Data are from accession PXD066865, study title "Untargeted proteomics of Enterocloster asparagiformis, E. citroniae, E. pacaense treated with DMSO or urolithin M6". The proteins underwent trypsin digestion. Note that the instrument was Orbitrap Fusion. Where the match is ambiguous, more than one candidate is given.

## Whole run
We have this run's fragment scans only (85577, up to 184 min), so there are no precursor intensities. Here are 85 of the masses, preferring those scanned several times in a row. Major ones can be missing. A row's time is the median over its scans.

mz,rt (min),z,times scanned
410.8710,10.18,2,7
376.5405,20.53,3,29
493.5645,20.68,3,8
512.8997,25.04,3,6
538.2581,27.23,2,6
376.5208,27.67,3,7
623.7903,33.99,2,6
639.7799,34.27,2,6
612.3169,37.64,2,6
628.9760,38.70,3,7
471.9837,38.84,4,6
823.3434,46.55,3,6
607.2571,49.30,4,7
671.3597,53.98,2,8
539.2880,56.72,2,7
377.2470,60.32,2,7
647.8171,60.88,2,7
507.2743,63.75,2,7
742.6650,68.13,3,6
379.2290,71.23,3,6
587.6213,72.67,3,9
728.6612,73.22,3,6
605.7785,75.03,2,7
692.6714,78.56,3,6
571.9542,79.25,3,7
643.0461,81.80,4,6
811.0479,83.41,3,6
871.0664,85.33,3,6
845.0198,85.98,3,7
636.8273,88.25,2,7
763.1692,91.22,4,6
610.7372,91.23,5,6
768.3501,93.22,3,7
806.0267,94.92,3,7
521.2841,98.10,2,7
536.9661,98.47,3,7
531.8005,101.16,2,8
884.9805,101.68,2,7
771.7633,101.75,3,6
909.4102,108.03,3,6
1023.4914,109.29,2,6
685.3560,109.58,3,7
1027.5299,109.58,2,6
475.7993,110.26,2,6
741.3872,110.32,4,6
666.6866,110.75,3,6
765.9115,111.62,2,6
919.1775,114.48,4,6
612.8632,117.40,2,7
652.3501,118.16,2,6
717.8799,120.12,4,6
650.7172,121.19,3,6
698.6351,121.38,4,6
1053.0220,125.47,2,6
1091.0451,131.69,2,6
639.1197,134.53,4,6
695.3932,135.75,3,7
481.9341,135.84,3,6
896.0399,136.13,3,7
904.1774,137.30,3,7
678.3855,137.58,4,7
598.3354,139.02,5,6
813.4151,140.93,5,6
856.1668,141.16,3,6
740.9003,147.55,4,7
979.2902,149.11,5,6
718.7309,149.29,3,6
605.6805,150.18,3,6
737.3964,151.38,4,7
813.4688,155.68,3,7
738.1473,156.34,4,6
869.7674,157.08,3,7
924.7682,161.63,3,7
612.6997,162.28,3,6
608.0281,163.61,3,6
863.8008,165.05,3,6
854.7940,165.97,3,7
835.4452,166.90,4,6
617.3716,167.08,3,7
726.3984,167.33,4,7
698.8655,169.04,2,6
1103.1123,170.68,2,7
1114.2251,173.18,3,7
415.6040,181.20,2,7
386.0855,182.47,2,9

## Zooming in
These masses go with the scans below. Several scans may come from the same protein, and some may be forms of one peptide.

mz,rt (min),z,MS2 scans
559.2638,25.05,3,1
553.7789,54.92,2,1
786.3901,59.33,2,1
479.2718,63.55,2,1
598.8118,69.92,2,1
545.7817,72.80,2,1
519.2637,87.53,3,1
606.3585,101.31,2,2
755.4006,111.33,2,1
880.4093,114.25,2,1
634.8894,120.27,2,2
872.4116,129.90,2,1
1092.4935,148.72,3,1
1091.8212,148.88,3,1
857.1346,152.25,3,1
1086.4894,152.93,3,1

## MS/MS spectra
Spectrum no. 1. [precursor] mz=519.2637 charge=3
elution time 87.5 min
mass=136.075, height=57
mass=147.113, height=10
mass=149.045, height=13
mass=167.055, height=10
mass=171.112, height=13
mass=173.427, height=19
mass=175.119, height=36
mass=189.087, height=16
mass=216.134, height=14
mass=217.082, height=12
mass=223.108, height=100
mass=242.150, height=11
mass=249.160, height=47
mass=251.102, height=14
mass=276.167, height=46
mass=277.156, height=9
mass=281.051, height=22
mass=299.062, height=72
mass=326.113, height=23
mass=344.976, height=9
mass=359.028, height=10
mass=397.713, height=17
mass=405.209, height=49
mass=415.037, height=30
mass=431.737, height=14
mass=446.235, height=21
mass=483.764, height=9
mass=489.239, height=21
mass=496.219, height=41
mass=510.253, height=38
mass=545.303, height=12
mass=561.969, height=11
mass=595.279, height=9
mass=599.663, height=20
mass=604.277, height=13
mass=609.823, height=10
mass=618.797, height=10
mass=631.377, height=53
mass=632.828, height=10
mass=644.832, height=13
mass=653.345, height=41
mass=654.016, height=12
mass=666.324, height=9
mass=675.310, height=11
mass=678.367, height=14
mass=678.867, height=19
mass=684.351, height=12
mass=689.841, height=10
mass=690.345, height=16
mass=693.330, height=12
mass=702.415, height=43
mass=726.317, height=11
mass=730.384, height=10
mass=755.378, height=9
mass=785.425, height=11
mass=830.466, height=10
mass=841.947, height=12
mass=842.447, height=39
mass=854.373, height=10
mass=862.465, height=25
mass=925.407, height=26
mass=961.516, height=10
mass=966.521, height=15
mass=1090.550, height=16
Peak labels:
mz,ion
175.12,y1
276.17,y2
405.21,y3
631.38,y5
702.42,y6
830.47,y7
961.52,y8
1090.55,y9
609.82,y10²⁺
653.35,y11²⁺
251.10,b2
595.28,b5
726.32,b6
854.37,b7
925.41,b8
644.83,y11-NH3²⁺
223.11,a2
216.13,SK internal
136.08,immonium Y
Peptide candidates: {"SYSKEMQALIETR": 0.99}

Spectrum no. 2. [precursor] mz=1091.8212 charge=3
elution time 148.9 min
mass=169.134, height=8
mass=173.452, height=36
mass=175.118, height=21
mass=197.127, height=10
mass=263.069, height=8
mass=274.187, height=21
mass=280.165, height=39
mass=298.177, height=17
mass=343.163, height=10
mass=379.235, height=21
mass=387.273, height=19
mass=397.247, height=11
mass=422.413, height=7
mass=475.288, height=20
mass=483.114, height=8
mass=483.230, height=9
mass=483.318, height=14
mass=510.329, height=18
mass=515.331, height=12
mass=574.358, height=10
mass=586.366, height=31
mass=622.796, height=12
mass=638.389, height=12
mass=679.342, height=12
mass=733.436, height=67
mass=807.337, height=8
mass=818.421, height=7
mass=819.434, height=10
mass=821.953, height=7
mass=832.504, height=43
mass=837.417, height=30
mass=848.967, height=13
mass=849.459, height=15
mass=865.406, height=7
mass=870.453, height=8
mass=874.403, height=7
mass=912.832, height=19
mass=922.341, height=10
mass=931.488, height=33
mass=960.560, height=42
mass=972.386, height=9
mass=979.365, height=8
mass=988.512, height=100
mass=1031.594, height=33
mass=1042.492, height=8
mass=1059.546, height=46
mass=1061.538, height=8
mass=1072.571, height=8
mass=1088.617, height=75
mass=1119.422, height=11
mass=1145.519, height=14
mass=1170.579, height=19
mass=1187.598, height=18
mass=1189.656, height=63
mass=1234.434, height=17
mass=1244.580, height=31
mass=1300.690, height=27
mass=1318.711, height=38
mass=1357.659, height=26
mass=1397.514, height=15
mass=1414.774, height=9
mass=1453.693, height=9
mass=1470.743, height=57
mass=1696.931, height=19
Peak labels:
mz,ion
175.12,y1
274.19,y2
387.27,y3
515.33,y4
586.37,y5
733.44,y6
832.50,y7
960.56,y8
1031.59,y9
1088.62,y10
1189.66,y11
1318.71,y12
263.07,b2
1119.42,b9
1397.51,b11
1300.69,y12-H2O
1414.77,y13-NH3
912.83,b15-H2O²⁺
Peptide candidates: {"DM[+15.9949]PLHNSC[+58.0055]FDYNDDTLETGAQVFAQLVR": 0.90}

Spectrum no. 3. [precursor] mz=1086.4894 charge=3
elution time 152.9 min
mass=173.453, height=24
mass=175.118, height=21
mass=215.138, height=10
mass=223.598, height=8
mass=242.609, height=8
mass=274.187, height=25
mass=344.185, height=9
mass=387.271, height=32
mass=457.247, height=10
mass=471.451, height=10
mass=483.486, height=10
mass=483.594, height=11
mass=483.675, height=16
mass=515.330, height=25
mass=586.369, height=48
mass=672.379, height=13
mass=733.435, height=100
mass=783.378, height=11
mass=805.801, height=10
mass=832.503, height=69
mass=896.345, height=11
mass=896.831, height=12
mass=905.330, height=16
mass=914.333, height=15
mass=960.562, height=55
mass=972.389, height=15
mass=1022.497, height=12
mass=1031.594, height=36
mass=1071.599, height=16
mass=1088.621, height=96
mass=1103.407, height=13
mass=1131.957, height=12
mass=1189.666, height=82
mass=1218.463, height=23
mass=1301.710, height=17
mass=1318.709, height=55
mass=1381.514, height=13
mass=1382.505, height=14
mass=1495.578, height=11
Against scan 2, the neutral mass is about 16.00 Da lighter. Recurring here: that scan's y5, y6, y7, y8, y9, y10, y11 and y12. Shifted by that mass: scan 2's b11 to 1381.51.
Peak labels:
mz,ion
175.12,y1
274.19,y2
387.27,y3
515.33,y4
586.37,y5
733.44,y6
832.50,y7
960.56,y8
1031.59,y9
1088.62,y10
1189.67,y11
1318.71,y12
1218.46,b10
1381.51,b11
805.80,b13²⁺
1071.60,y10-NH3
905.33,b15-NH3²⁺
215.14,TL internal
Peptide candidates: {"DMPLHNSC[+58.0055]FDYNDDTLETGAQVFAQLVR": 0.90}

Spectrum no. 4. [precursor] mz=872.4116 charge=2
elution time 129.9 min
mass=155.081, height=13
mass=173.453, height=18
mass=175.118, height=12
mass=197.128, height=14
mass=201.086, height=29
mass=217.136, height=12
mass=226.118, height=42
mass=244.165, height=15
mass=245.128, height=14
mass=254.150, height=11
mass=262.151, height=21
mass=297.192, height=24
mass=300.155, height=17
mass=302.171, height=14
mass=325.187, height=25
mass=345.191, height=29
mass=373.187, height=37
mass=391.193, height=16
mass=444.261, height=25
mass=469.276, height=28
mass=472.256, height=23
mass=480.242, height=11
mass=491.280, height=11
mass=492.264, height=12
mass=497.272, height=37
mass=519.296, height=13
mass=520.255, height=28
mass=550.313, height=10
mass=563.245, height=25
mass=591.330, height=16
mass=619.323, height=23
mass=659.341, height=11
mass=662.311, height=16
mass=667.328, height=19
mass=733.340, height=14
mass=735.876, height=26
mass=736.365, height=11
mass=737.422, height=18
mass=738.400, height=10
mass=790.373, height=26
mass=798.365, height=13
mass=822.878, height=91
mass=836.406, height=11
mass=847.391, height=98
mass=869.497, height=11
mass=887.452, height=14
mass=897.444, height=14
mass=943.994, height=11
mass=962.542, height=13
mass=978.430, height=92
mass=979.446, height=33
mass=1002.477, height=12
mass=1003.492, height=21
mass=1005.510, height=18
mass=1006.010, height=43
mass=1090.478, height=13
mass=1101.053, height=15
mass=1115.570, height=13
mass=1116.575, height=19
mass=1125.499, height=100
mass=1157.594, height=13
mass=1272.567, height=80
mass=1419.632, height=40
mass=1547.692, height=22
Peak labels:
mz,ion
175.12,y1
262.15,y2
391.19,y3
563.25,y5
662.31,y6
733.34,y7
790.37,y8
847.39,y9
978.43,y10
1125.50,y11
1272.57,y12
1419.63,y13
1547.69,y15
822.88,y16²⁺
197.13,b2
254.15,b3
325.19,b4
472.26,b5
619.32,b6
373.19,y3-H2O
297.19,a4
444.26,a5
591.33,a6
155.08,PG internal
226.12,PGA internal
520.26,PGAFF internal
667.33,PGAFFF internal
Peptide candidates: {"VPGAFFFMGGAVGDESR": 0.99}

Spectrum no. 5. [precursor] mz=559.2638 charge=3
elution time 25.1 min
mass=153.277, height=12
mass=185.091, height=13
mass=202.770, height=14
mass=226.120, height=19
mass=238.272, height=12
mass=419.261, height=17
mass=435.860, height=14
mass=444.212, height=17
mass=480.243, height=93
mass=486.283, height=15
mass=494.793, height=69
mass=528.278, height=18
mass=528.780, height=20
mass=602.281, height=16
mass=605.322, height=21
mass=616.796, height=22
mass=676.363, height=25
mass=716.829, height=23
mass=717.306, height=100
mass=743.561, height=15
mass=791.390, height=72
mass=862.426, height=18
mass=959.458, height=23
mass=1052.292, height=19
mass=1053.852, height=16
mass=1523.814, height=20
Peak labels:
mz,ion
419.26,y4
605.32,y6
676.36,y7
791.39,y8
862.43,y9
480.24,y10²⁺
616.80,y13²⁺
716.83,y15²⁺
444.21,b4
602.28,b6
717.31,b7
226.12,b2-H2O
Peptide candidates: {"DKAESADPADADASGKK": 0.99}

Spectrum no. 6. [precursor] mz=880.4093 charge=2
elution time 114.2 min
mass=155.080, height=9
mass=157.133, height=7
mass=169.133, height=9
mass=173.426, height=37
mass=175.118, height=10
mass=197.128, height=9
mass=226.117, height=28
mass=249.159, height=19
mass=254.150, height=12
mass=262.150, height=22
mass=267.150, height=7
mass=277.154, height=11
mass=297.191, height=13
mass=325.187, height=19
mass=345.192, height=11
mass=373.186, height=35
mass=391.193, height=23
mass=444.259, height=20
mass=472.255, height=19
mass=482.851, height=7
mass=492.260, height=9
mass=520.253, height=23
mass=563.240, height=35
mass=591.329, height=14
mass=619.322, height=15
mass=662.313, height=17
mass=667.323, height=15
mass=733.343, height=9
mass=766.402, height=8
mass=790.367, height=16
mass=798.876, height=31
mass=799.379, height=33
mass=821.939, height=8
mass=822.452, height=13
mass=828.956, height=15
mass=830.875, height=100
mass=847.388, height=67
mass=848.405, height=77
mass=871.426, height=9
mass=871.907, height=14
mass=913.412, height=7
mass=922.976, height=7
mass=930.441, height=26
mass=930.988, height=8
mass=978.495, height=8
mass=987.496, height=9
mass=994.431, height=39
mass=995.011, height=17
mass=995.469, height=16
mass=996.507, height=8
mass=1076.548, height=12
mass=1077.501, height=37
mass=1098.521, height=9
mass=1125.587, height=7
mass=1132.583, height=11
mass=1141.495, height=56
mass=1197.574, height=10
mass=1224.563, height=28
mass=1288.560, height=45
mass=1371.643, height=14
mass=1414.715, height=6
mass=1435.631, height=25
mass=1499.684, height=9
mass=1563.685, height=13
Relative to scan 4, this peptide measures about 16.00 Da heavier. Shared peaks include that scan's y1, y2, y3, y5, y6, y7, y8 and y9. Shifted by that mass: that scan's y10 to 994.43, y11 to 1141.50, y12 to 1288.56, y13 to 1435.63, y15 to 1563.69.
Peak labels:
mz,ion
175.12,y1
262.15,y2
391.19,y3
563.24,y5
662.31,y6
733.34,y7
790.37,y8
847.39,y9
994.43,y10
1141.50,y11
1288.56,y12
1435.63,y13
1563.69,y15
830.88,y16²⁺
197.13,b2
254.15,b3
325.19,b4
472.26,b5
619.32,b6
1197.57,b12
373.19,y3-H2O
1077.50,y11-CH4SO
1224.56,y12-CH4SO
1499.68,y15-CH4SO
798.88,y16-CH4SO²⁺
169.13,a2
297.19,a4
444.26,a5
591.33,a6
848.41,precursor-CH4SO²⁺
155.08,PG internal
226.12,PGA internal
520.25,PGAFF internal
667.32,PGAFFF internal
799.38,y16-CH4SO²⁺ 13C
Peptide candidates: {"VPGAFFFM[Oxidation]GGAVGDESR": 0.99}

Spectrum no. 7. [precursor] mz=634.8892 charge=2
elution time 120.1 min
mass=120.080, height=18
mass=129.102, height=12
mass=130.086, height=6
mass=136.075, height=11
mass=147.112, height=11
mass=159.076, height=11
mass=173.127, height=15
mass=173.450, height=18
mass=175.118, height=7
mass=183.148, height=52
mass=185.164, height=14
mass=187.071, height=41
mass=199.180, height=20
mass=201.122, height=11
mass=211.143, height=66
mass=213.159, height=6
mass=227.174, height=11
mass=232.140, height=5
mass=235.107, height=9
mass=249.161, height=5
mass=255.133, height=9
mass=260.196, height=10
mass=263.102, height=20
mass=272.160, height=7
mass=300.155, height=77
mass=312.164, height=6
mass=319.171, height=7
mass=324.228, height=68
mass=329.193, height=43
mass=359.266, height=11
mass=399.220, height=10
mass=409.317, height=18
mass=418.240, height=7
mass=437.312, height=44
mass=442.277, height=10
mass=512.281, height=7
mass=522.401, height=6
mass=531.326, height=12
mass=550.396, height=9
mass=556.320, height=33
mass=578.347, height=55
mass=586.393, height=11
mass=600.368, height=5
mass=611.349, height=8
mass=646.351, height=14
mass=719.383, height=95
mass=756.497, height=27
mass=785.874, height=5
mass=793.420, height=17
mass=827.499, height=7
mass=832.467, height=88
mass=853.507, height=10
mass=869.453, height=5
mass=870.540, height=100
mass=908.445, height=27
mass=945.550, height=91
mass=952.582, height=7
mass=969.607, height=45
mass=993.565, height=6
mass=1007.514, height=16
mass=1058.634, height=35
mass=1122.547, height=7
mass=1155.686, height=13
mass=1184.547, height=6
Peak labels:
mz,ion
175.12,y1
232.14,y2
329.19,y3
442.28,y4
556.32,y5
719.38,y6
832.47,y7
945.55,y8
1058.63,y9
1155.69,y10
578.35,y10²⁺
211.14,b2
324.23,b3
437.31,b4
550.40,b5
827.50,b7
312.16,y3-NH3
183.15,a2
409.32,a4
522.40,a5
199.18,IL-CO internal
227.17,IL internal
136.08,immonium Y
Peptide candidates: {"IPILLYNIPGR": 0.99}
Another precursor seems to contribute: FDVDFDLVSGR/2 at m/z 635.31, with b2 263.10, y3 319.17, y4 418.24, y5 531.33, y6 646.35, y7 793.42, y8 908.45, y9 1007.51, y10 1122.55

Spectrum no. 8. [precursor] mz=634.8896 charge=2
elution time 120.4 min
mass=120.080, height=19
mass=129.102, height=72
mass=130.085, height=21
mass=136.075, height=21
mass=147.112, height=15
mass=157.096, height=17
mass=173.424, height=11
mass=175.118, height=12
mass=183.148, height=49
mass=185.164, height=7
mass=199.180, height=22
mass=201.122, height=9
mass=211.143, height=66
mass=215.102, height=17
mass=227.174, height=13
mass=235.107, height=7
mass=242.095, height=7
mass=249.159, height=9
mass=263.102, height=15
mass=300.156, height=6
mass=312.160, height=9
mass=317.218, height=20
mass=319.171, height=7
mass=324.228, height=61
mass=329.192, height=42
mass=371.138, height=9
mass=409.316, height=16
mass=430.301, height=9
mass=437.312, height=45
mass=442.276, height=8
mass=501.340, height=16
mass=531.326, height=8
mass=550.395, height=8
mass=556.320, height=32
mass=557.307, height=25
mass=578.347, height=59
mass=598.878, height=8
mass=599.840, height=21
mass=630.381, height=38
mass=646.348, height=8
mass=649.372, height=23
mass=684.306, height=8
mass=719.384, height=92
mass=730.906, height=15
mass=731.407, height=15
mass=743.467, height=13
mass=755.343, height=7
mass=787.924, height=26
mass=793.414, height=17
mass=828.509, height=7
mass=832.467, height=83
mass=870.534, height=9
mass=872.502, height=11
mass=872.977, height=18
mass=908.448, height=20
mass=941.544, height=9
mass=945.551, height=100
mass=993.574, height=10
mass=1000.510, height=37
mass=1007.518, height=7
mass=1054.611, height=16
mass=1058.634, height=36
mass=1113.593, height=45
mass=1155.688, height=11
The same precursor as scan 7 and at about the same time. The peaks in common include that scan's y4, y5, y6, y7, y8, y9, y10 and y10²⁺.
Peak labels:
mz,ion
175.12,y1
329.19,y3
442.28,y4
556.32,y5
719.38,y6
832.47,y7
945.55,y8
1058.63,y9
1155.69,y10
578.35,y10²⁺
211.14,b2
324.23,b3
437.31,b4
550.40,b5
183.15,a2
409.32,a4
199.18,IL-CO internal
227.17,IL internal
136.08,immonium Y
Peptide candidates: {"IPILLYNIPGR": 0.99}
Another precursor seems to contribute: FDVDFDLVSGR/2 at m/z 635.31, with b2 263.10, y3 319.17, y5 531.33, y6 646.35, y7 793.41, y8 908.45, y9 1007.52

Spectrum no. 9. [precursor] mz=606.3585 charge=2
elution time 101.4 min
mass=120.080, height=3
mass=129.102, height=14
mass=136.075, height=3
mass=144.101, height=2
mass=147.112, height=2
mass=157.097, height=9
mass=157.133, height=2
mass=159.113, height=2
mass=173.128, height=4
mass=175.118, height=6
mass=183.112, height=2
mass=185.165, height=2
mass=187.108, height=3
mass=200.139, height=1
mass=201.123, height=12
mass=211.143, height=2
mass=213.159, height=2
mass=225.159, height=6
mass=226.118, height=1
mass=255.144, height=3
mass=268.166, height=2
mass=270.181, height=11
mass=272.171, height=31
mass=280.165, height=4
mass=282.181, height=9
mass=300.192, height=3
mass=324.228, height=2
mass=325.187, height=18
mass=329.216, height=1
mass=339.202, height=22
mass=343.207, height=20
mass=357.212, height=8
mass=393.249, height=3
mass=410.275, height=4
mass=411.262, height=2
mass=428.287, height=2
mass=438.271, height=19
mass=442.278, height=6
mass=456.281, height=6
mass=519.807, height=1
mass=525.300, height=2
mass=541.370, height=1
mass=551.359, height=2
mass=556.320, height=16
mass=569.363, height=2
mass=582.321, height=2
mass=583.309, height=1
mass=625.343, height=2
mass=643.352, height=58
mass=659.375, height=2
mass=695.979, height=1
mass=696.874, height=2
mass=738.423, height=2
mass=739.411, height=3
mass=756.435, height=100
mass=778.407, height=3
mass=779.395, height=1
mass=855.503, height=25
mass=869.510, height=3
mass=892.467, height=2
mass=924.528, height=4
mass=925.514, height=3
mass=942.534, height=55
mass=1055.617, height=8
Peak labels:
mz,ion
175.12,y1
272.17,y2
343.21,y3
442.28,y4
556.32,y5
643.35,y6
756.44,y7
855.50,y8
942.53,y9
1055.62,y10
157.10,b2
270.18,b3
357.21,b4
456.28,b5
569.36,b6
869.51,b9
255.14,y2-NH3
625.34,y6-H2O
738.42,y7-H2O
739.41,y7-NH3
924.53,y9-H2O
925.51,y9-NH3
339.20,b4-H2O
438.27,b5-H2O
551.36,b6-H2O
129.10,a2
329.22,a4
428.29,a5
541.37,a6
159.11,SV-CO internal
173.13,IS-CO internal
183.11,IS-H2O internal
185.17,VI-CO internal
187.11,SV internal
201.12,IS internal
213.16,VI internal
268.17,VAP internal
282.18,VIS-H2O internal
300.19,VIS internal
Peptide candidates: {"GVISVLSNVAPR": 0.99}

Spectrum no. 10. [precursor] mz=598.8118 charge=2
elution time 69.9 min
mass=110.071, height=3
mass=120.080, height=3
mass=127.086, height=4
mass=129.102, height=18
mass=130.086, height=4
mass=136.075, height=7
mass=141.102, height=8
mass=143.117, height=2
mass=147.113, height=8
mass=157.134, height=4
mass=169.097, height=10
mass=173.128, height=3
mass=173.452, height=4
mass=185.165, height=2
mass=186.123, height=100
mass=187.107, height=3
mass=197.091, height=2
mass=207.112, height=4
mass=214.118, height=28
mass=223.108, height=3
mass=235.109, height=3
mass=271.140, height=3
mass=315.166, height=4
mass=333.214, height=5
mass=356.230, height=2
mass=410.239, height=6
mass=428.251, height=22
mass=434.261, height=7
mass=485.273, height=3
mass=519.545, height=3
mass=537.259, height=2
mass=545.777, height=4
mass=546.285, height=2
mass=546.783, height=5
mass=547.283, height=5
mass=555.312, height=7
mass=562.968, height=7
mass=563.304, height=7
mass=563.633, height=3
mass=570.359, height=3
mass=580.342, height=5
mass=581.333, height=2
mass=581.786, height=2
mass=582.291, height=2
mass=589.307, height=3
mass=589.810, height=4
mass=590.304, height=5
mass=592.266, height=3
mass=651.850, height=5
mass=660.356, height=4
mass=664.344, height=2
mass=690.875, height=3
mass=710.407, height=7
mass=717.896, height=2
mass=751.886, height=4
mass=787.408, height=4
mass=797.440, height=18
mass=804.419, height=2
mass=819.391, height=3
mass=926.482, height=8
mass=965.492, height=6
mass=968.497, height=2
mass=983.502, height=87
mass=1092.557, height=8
Peak labels:
mz,ion
147.11,y1
333.21,y3
434.26,y4
710.41,y6
797.44,y7
926.48,y8
983.50,y9
214.12,b2
271.14,b3
129.10,y1-H2O
130.09,y1-NH3
965.49,y9-H2O
197.09,b2-NH3
582.29,b6-H2O
186.12,a2
589.81,precursor-H2O²⁺
169.10,SV-H2O internal
187.11,SV internal
136.08,immonium Y
Peptide candidates: {"NVGESIYTSVK": 0.99}

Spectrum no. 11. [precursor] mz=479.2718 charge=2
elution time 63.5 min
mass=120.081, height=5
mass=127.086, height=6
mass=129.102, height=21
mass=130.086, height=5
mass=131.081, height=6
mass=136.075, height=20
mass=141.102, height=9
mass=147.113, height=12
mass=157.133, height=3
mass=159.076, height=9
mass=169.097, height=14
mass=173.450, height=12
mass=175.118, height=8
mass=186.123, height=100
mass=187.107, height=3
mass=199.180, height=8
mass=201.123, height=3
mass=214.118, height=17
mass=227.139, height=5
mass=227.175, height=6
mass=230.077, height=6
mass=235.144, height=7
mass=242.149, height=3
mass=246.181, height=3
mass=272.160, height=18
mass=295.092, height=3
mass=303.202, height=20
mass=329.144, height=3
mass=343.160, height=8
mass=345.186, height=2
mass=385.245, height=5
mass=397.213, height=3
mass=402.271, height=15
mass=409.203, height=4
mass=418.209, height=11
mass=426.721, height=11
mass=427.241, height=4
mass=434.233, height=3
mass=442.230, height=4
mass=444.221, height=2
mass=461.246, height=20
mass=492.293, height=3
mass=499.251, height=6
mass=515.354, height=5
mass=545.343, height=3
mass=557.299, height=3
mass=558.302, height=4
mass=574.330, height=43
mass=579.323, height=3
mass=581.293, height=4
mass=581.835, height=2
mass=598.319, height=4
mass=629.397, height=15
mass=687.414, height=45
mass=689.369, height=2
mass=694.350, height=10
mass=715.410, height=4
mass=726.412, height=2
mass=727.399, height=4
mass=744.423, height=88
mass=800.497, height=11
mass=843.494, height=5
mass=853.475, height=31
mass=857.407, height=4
Peak labels:
mz,ion
147.11,y1
246.18,y2
303.20,y3
402.27,y4
515.35,y5
629.40,y6
744.42,y7
843.49,y8
214.12,b2
329.14,b3
129.10,y1-H2O
130.09,y1-NH3
385.25,y4-NH3
726.41,y7-H2O
727.40,y7-NH3
694.35,b7-H2O
186.12,a2
230.08,DN internal
343.16,DNI internal
442.23,VDNI internal
Peptide candidates: {"NVDNIVGVK": 0.99}
Another precursor seems to contribute: SAILINTAR/2 at m/z 479.79, with b2 159.08, y1 175.12, b3 272.16, y4 461.25, y5 574.33, y6 687.41, y7 800.50

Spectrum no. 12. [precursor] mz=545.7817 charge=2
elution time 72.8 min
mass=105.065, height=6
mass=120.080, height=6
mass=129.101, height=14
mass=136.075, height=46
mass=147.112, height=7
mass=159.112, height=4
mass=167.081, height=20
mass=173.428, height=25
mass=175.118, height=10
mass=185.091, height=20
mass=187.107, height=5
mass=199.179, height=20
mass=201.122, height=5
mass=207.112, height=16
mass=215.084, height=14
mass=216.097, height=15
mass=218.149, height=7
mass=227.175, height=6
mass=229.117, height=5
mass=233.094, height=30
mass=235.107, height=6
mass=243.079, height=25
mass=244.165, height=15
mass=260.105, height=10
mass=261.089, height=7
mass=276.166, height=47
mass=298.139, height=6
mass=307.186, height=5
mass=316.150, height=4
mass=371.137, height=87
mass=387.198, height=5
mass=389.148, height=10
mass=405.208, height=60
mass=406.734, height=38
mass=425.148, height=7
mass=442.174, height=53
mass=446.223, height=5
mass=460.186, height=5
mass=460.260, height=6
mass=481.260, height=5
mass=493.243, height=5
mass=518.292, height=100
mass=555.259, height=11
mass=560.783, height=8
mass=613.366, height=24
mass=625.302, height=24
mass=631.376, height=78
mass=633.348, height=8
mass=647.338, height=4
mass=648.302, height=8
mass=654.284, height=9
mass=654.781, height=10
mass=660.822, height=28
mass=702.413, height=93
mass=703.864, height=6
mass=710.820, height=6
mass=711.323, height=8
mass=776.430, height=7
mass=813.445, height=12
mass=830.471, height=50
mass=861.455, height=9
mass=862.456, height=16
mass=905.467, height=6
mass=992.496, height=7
Against scan 1, the neutral mass is about 465.22 Da lighter. The peaks in common include scan 1's y1, y2, y3, y5, y6 and y7. Shifted by that mass: that scan's b6 to 261.09 (b2 here), b7 to 389.15 (b3 here), b8 to 460.19 (b4 here).
Peak labels:
mz,ion
175.12,y1
276.17,y2
405.21,y3
518.29,y4
631.38,y5
702.41,y6
830.47,y7
481.26,y8²⁺
261.09,b2
389.15,b3
460.19,b4
387.20,y3-H2O
613.37,y5-H2O
307.19,y5-H2O²⁺
813.45,y7-NH3
406.73,y7-H2O²⁺
243.08,b2-H2O
371.14,b3-H2O
442.17,b4-H2O
555.26,b5-H2O
233.09,a2
199.18,LI-CO internal
227.18,LI internal
260.11,MQ internal
Peptide candidates: {"EMQALIETR": 0.99}

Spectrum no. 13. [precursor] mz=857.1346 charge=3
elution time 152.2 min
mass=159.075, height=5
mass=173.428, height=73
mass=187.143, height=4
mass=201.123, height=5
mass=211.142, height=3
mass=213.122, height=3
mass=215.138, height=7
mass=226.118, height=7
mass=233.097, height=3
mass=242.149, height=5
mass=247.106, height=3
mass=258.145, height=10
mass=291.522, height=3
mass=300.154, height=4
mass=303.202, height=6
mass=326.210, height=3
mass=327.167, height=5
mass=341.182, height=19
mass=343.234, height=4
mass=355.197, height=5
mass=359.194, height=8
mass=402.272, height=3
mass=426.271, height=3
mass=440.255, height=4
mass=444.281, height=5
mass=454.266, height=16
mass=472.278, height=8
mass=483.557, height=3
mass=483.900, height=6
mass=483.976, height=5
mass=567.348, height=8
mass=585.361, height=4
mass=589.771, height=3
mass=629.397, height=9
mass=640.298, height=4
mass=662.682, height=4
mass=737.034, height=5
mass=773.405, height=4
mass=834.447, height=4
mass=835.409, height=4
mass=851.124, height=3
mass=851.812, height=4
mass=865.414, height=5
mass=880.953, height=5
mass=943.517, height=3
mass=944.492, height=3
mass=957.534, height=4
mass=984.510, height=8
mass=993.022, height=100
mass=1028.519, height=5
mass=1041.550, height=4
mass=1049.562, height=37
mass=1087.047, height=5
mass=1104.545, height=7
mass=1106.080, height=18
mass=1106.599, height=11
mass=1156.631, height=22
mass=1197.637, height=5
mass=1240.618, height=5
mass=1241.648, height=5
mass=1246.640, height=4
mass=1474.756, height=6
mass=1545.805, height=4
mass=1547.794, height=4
Relative to scan 11, this peptide measures about 1611.85 Da heavier. Shared peaks include scan 11's y3, y4 and y6.
Peak labels:
mz,ion
303.20,y3
402.27,y4
629.40,y6
957.53,y9
1246.64,y11
1474.76,y13
1545.81,y14
773.41,y14²⁺
944.49,y17²⁺
993.02,y18²⁺
1049.56,y19²⁺
1156.63,y21²⁺
159.08,b2
258.15,b3
359.19,b4
472.28,b5
585.36,b6
984.51,y18-NH3²⁺
1197.64,y22-NH3²⁺
341.18,b4-H2O
454.27,b5-H2O
567.35,b6-H2O
444.28,a5
851.12,precursor-H2O³⁺
187.14,TI-CO internal
201.12,VT internal
215.14,TI internal
226.12,PQ internal
300.15,IAD internal
327.17,PQT internal
Peptide candidates: {"TGVTILPQTIADLC[+58.0055]KNVDNIVGVK": 0.90}

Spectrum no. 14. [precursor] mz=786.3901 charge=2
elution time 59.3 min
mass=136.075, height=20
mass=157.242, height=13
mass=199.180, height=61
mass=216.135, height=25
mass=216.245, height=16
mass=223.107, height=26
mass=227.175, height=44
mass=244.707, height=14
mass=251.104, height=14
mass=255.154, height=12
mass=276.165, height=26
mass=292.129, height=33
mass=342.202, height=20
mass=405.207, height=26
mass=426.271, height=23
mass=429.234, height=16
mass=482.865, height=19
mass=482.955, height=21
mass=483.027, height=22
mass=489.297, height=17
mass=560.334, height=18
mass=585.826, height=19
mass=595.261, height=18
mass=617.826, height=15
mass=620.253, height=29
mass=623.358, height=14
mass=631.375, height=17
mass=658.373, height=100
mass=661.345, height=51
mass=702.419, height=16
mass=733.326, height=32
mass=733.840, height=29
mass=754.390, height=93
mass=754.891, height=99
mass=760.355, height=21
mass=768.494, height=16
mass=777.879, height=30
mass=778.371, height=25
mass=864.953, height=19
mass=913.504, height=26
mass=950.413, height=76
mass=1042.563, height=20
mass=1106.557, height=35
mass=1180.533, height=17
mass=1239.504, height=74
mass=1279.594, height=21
Against scan 1, this peptide measures about 16.00 Da heavier. Recurring here: scan 1's b2, y2, y3, y5 and y6. Moved by the same mass, divided by the ion's charge: that scan's y9 to 1106.56, y10²⁺ to 617.83, y11²⁺ to 661.35.
Peak labels:
mz,ion
276.17,y2
405.21,y3
631.38,y5
702.42,y6
1106.56,y9
617.83,y10²⁺
661.35,y11²⁺
251.10,b2
595.26,b5
913.50,y8-CH4SO
585.83,y10-CH4SO²⁺
1279.59,b11-NH3
223.11,a2
754.39,precursor-CH4SO²⁺
777.88,precursor-NH3²⁺
426.27,QALI internal
136.08,immonium Y
754.89,precursor-CH4SO²⁺ 13C
Peptide candidates: {"SYSKEM[Oxidation]QALIETR": 0.99}

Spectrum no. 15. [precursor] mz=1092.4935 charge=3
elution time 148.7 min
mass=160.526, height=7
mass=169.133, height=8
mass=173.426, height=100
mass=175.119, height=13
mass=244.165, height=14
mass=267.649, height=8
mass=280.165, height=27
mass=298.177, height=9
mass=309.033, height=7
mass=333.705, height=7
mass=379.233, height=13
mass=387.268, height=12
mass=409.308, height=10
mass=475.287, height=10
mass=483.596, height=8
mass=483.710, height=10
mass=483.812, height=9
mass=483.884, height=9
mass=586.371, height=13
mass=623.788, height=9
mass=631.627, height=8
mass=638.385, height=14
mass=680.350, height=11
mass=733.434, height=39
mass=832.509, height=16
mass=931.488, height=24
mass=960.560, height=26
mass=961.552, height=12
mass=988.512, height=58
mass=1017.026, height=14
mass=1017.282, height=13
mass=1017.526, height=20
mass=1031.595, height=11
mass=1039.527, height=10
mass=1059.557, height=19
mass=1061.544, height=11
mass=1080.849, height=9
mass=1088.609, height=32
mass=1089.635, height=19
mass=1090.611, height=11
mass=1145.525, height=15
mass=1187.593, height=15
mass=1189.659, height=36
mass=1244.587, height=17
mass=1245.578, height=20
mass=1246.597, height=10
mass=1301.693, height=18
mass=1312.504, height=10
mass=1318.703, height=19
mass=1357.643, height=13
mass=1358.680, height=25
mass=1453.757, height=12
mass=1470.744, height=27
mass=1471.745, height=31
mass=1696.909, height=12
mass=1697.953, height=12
Peak labels:
mz,ion
175.12,y1
387.27,y3
586.37,y5
733.43,y6
832.51,y7
960.56,y8
1031.60,y9
1088.61,y10
1189.66,y11
1318.70,y12
1301.69,y12-NH3
Peptide candidates: {"DM[+15.9949]PLHNSC[+58.0055]FDYNDDTLETGAQVFAQLVR isolated at M+2": 0.85, "something unlisted": 0.15}

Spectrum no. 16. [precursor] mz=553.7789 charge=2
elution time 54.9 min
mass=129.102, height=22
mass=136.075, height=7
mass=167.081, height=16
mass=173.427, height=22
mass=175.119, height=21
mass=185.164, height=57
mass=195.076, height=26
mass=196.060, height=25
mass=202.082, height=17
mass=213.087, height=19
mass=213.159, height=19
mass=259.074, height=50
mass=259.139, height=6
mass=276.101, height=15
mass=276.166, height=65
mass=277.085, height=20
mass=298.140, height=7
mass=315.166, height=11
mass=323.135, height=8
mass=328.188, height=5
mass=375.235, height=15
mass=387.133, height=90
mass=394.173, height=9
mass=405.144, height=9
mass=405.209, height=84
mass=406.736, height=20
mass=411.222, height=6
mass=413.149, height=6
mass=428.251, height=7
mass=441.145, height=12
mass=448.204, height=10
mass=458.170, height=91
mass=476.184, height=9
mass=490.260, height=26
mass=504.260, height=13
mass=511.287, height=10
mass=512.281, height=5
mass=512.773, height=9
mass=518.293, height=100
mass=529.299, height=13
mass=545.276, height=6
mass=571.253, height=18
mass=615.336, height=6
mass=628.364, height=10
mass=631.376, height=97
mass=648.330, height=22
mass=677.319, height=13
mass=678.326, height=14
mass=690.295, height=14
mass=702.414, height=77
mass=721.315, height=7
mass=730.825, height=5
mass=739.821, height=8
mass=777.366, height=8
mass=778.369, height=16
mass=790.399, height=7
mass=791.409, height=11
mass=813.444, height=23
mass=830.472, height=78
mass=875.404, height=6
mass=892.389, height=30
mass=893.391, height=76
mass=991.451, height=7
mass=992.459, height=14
Against scan 12, the neutral mass is about 15.99 Da heavier. Recurring here: scan 12's y1, y2, y3, y4, y5, y6 and y7. Moved by the same mass: scan 12's b2 to 277.09, b3 to 405.14, b4 to 476.18.
Peak labels:
mz,ion
175.12,y1
276.17,y2
405.21,y3
518.29,y4
631.38,y5
702.41,y6
830.47,y7
277.09,b2
405.14,b3
476.18,b4
259.14,y2-NH3
813.44,y7-NH3
406.74,y7-H2O²⁺
213.09,b2-CH4SO
259.07,b2-H2O
387.13,b3-H2O
458.17,b4-H2O
571.25,b5-H2O
276.10,M[Oxidation]Q internal
Peptide candidates: {"EM[Oxidation]QALIETR": 0.99}
Another precursor seems to contribute: IVDSLEGDEK/2 at m/z 552.77, with b2 213.16, b3 328.19, y4 448.20, y7 777.37, y8 892.39, y9 991.45

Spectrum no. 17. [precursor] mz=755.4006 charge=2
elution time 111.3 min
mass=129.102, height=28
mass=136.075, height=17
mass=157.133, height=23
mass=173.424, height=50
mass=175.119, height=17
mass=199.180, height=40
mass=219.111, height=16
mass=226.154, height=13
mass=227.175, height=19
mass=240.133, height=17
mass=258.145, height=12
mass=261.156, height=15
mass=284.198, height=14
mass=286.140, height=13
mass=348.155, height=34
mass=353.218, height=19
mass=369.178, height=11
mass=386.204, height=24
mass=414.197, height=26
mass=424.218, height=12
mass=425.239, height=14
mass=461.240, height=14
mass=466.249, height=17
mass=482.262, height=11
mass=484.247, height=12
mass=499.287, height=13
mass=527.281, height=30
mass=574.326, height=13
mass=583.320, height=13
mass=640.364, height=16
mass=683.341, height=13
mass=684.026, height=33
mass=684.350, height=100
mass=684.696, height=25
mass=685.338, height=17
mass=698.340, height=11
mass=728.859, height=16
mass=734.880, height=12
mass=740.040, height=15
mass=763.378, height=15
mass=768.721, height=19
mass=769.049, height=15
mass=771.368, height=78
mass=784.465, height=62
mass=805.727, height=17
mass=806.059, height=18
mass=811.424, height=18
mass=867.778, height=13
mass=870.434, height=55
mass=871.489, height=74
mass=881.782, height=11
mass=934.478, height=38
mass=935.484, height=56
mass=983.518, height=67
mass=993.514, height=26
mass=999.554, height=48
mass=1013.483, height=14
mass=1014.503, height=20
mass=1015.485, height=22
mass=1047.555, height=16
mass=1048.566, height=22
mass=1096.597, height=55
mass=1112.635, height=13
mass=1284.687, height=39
Peak labels:
mz,ion
261.16,y2
424.22,y3
771.37,y6
870.43,y7
983.52,y8
1096.60,y9
414.20,b5
527.28,b6
640.36,b7
129.10,y1-H2O
386.20,a5
499.29,a6
284.20,GLL internal
286.14,DGL internal
348.16,SPY internal
136.08,immonium Y
Peptide candidates: {"GADGLLLVSPYYNK": 0.90}

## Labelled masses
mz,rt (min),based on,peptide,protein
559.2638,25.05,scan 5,DKAESADPADADASGKK,Basic membrane protein A (A0ABV2FWN8)
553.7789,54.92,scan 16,EM[Oxidation]QALIETR,Amidohydrolase (C0D7L6)
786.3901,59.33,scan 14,SYSKEM[Oxidation]QALIETR,Amidohydrolase (C0D7L6)
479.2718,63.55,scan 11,NVDNIVGVK,dapA
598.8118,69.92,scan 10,NVGESIYTSVK,Basic membrane protein A (A0ABV2FWN8)
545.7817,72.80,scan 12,EMQALIETR,Amidohydrolase (C0D7L6)
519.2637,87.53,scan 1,SYSKEMQALIETR,Amidohydrolase (C0D7L6)
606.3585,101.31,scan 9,GVISVLSNVAPR,dapA
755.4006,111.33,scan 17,GADGLLLVSPYYNK,dapA
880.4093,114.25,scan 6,VPGAFFFM[Oxidation]GGAVGDESR,Amidohydrolase (C0D7L6)
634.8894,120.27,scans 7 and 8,IPILLYNIPGR,dapA
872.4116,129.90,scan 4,VPGAFFFMGGAVGDESR,Amidohydrolase (C0D7L6)
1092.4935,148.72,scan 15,DM[+15.9949]PLHNSC[+58.0055]FDYNDDTLETGAQVFAQLVR isolated at M+2,Amidohydrolase (C0D7L6)
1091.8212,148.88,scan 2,DM[+15.9949]PLHNSC[+58.0055]FDYNDDTLETGAQVFAQLVR,Amidohydrolase (C0D7L6)
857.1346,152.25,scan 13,TGVTILPQTIADLC[+58.0055]KNVDNIVGVK,dapA
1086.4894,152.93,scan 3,DMPLHNSC[+58.0055]FDYNDDTLETGAQVFAQLVR,Amidohydrolase (C0D7L6)

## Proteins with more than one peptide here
- Scans 1, 2, 3, 4, 6, 12, 14, 15 and 16: 4 peptides of Amidohydrolase (CLOSTASPAR_05263, C0D7L6, [Clostridium] asparagiforme). These scans cover residues 253-265 and 335-379 of its 384 residues.
- Scans 5 and 10: 2 peptides of Basic membrane protein A (ABID13_002072, A0ABV2FWN8, Enterocloster citroniae). These scans cover residues 47-63 and 312-322 of its 398 residues.
- Scans 7, 8, 9, 11, 13 and 17: 5 peptides of 4-hydroxy-tetrahydrodipicolinate synthase (dapA, A0ABV1DD69, Enterocloster hominis). These scans cover residues 98-111, 130-164 and 204-215 of its 294 residues.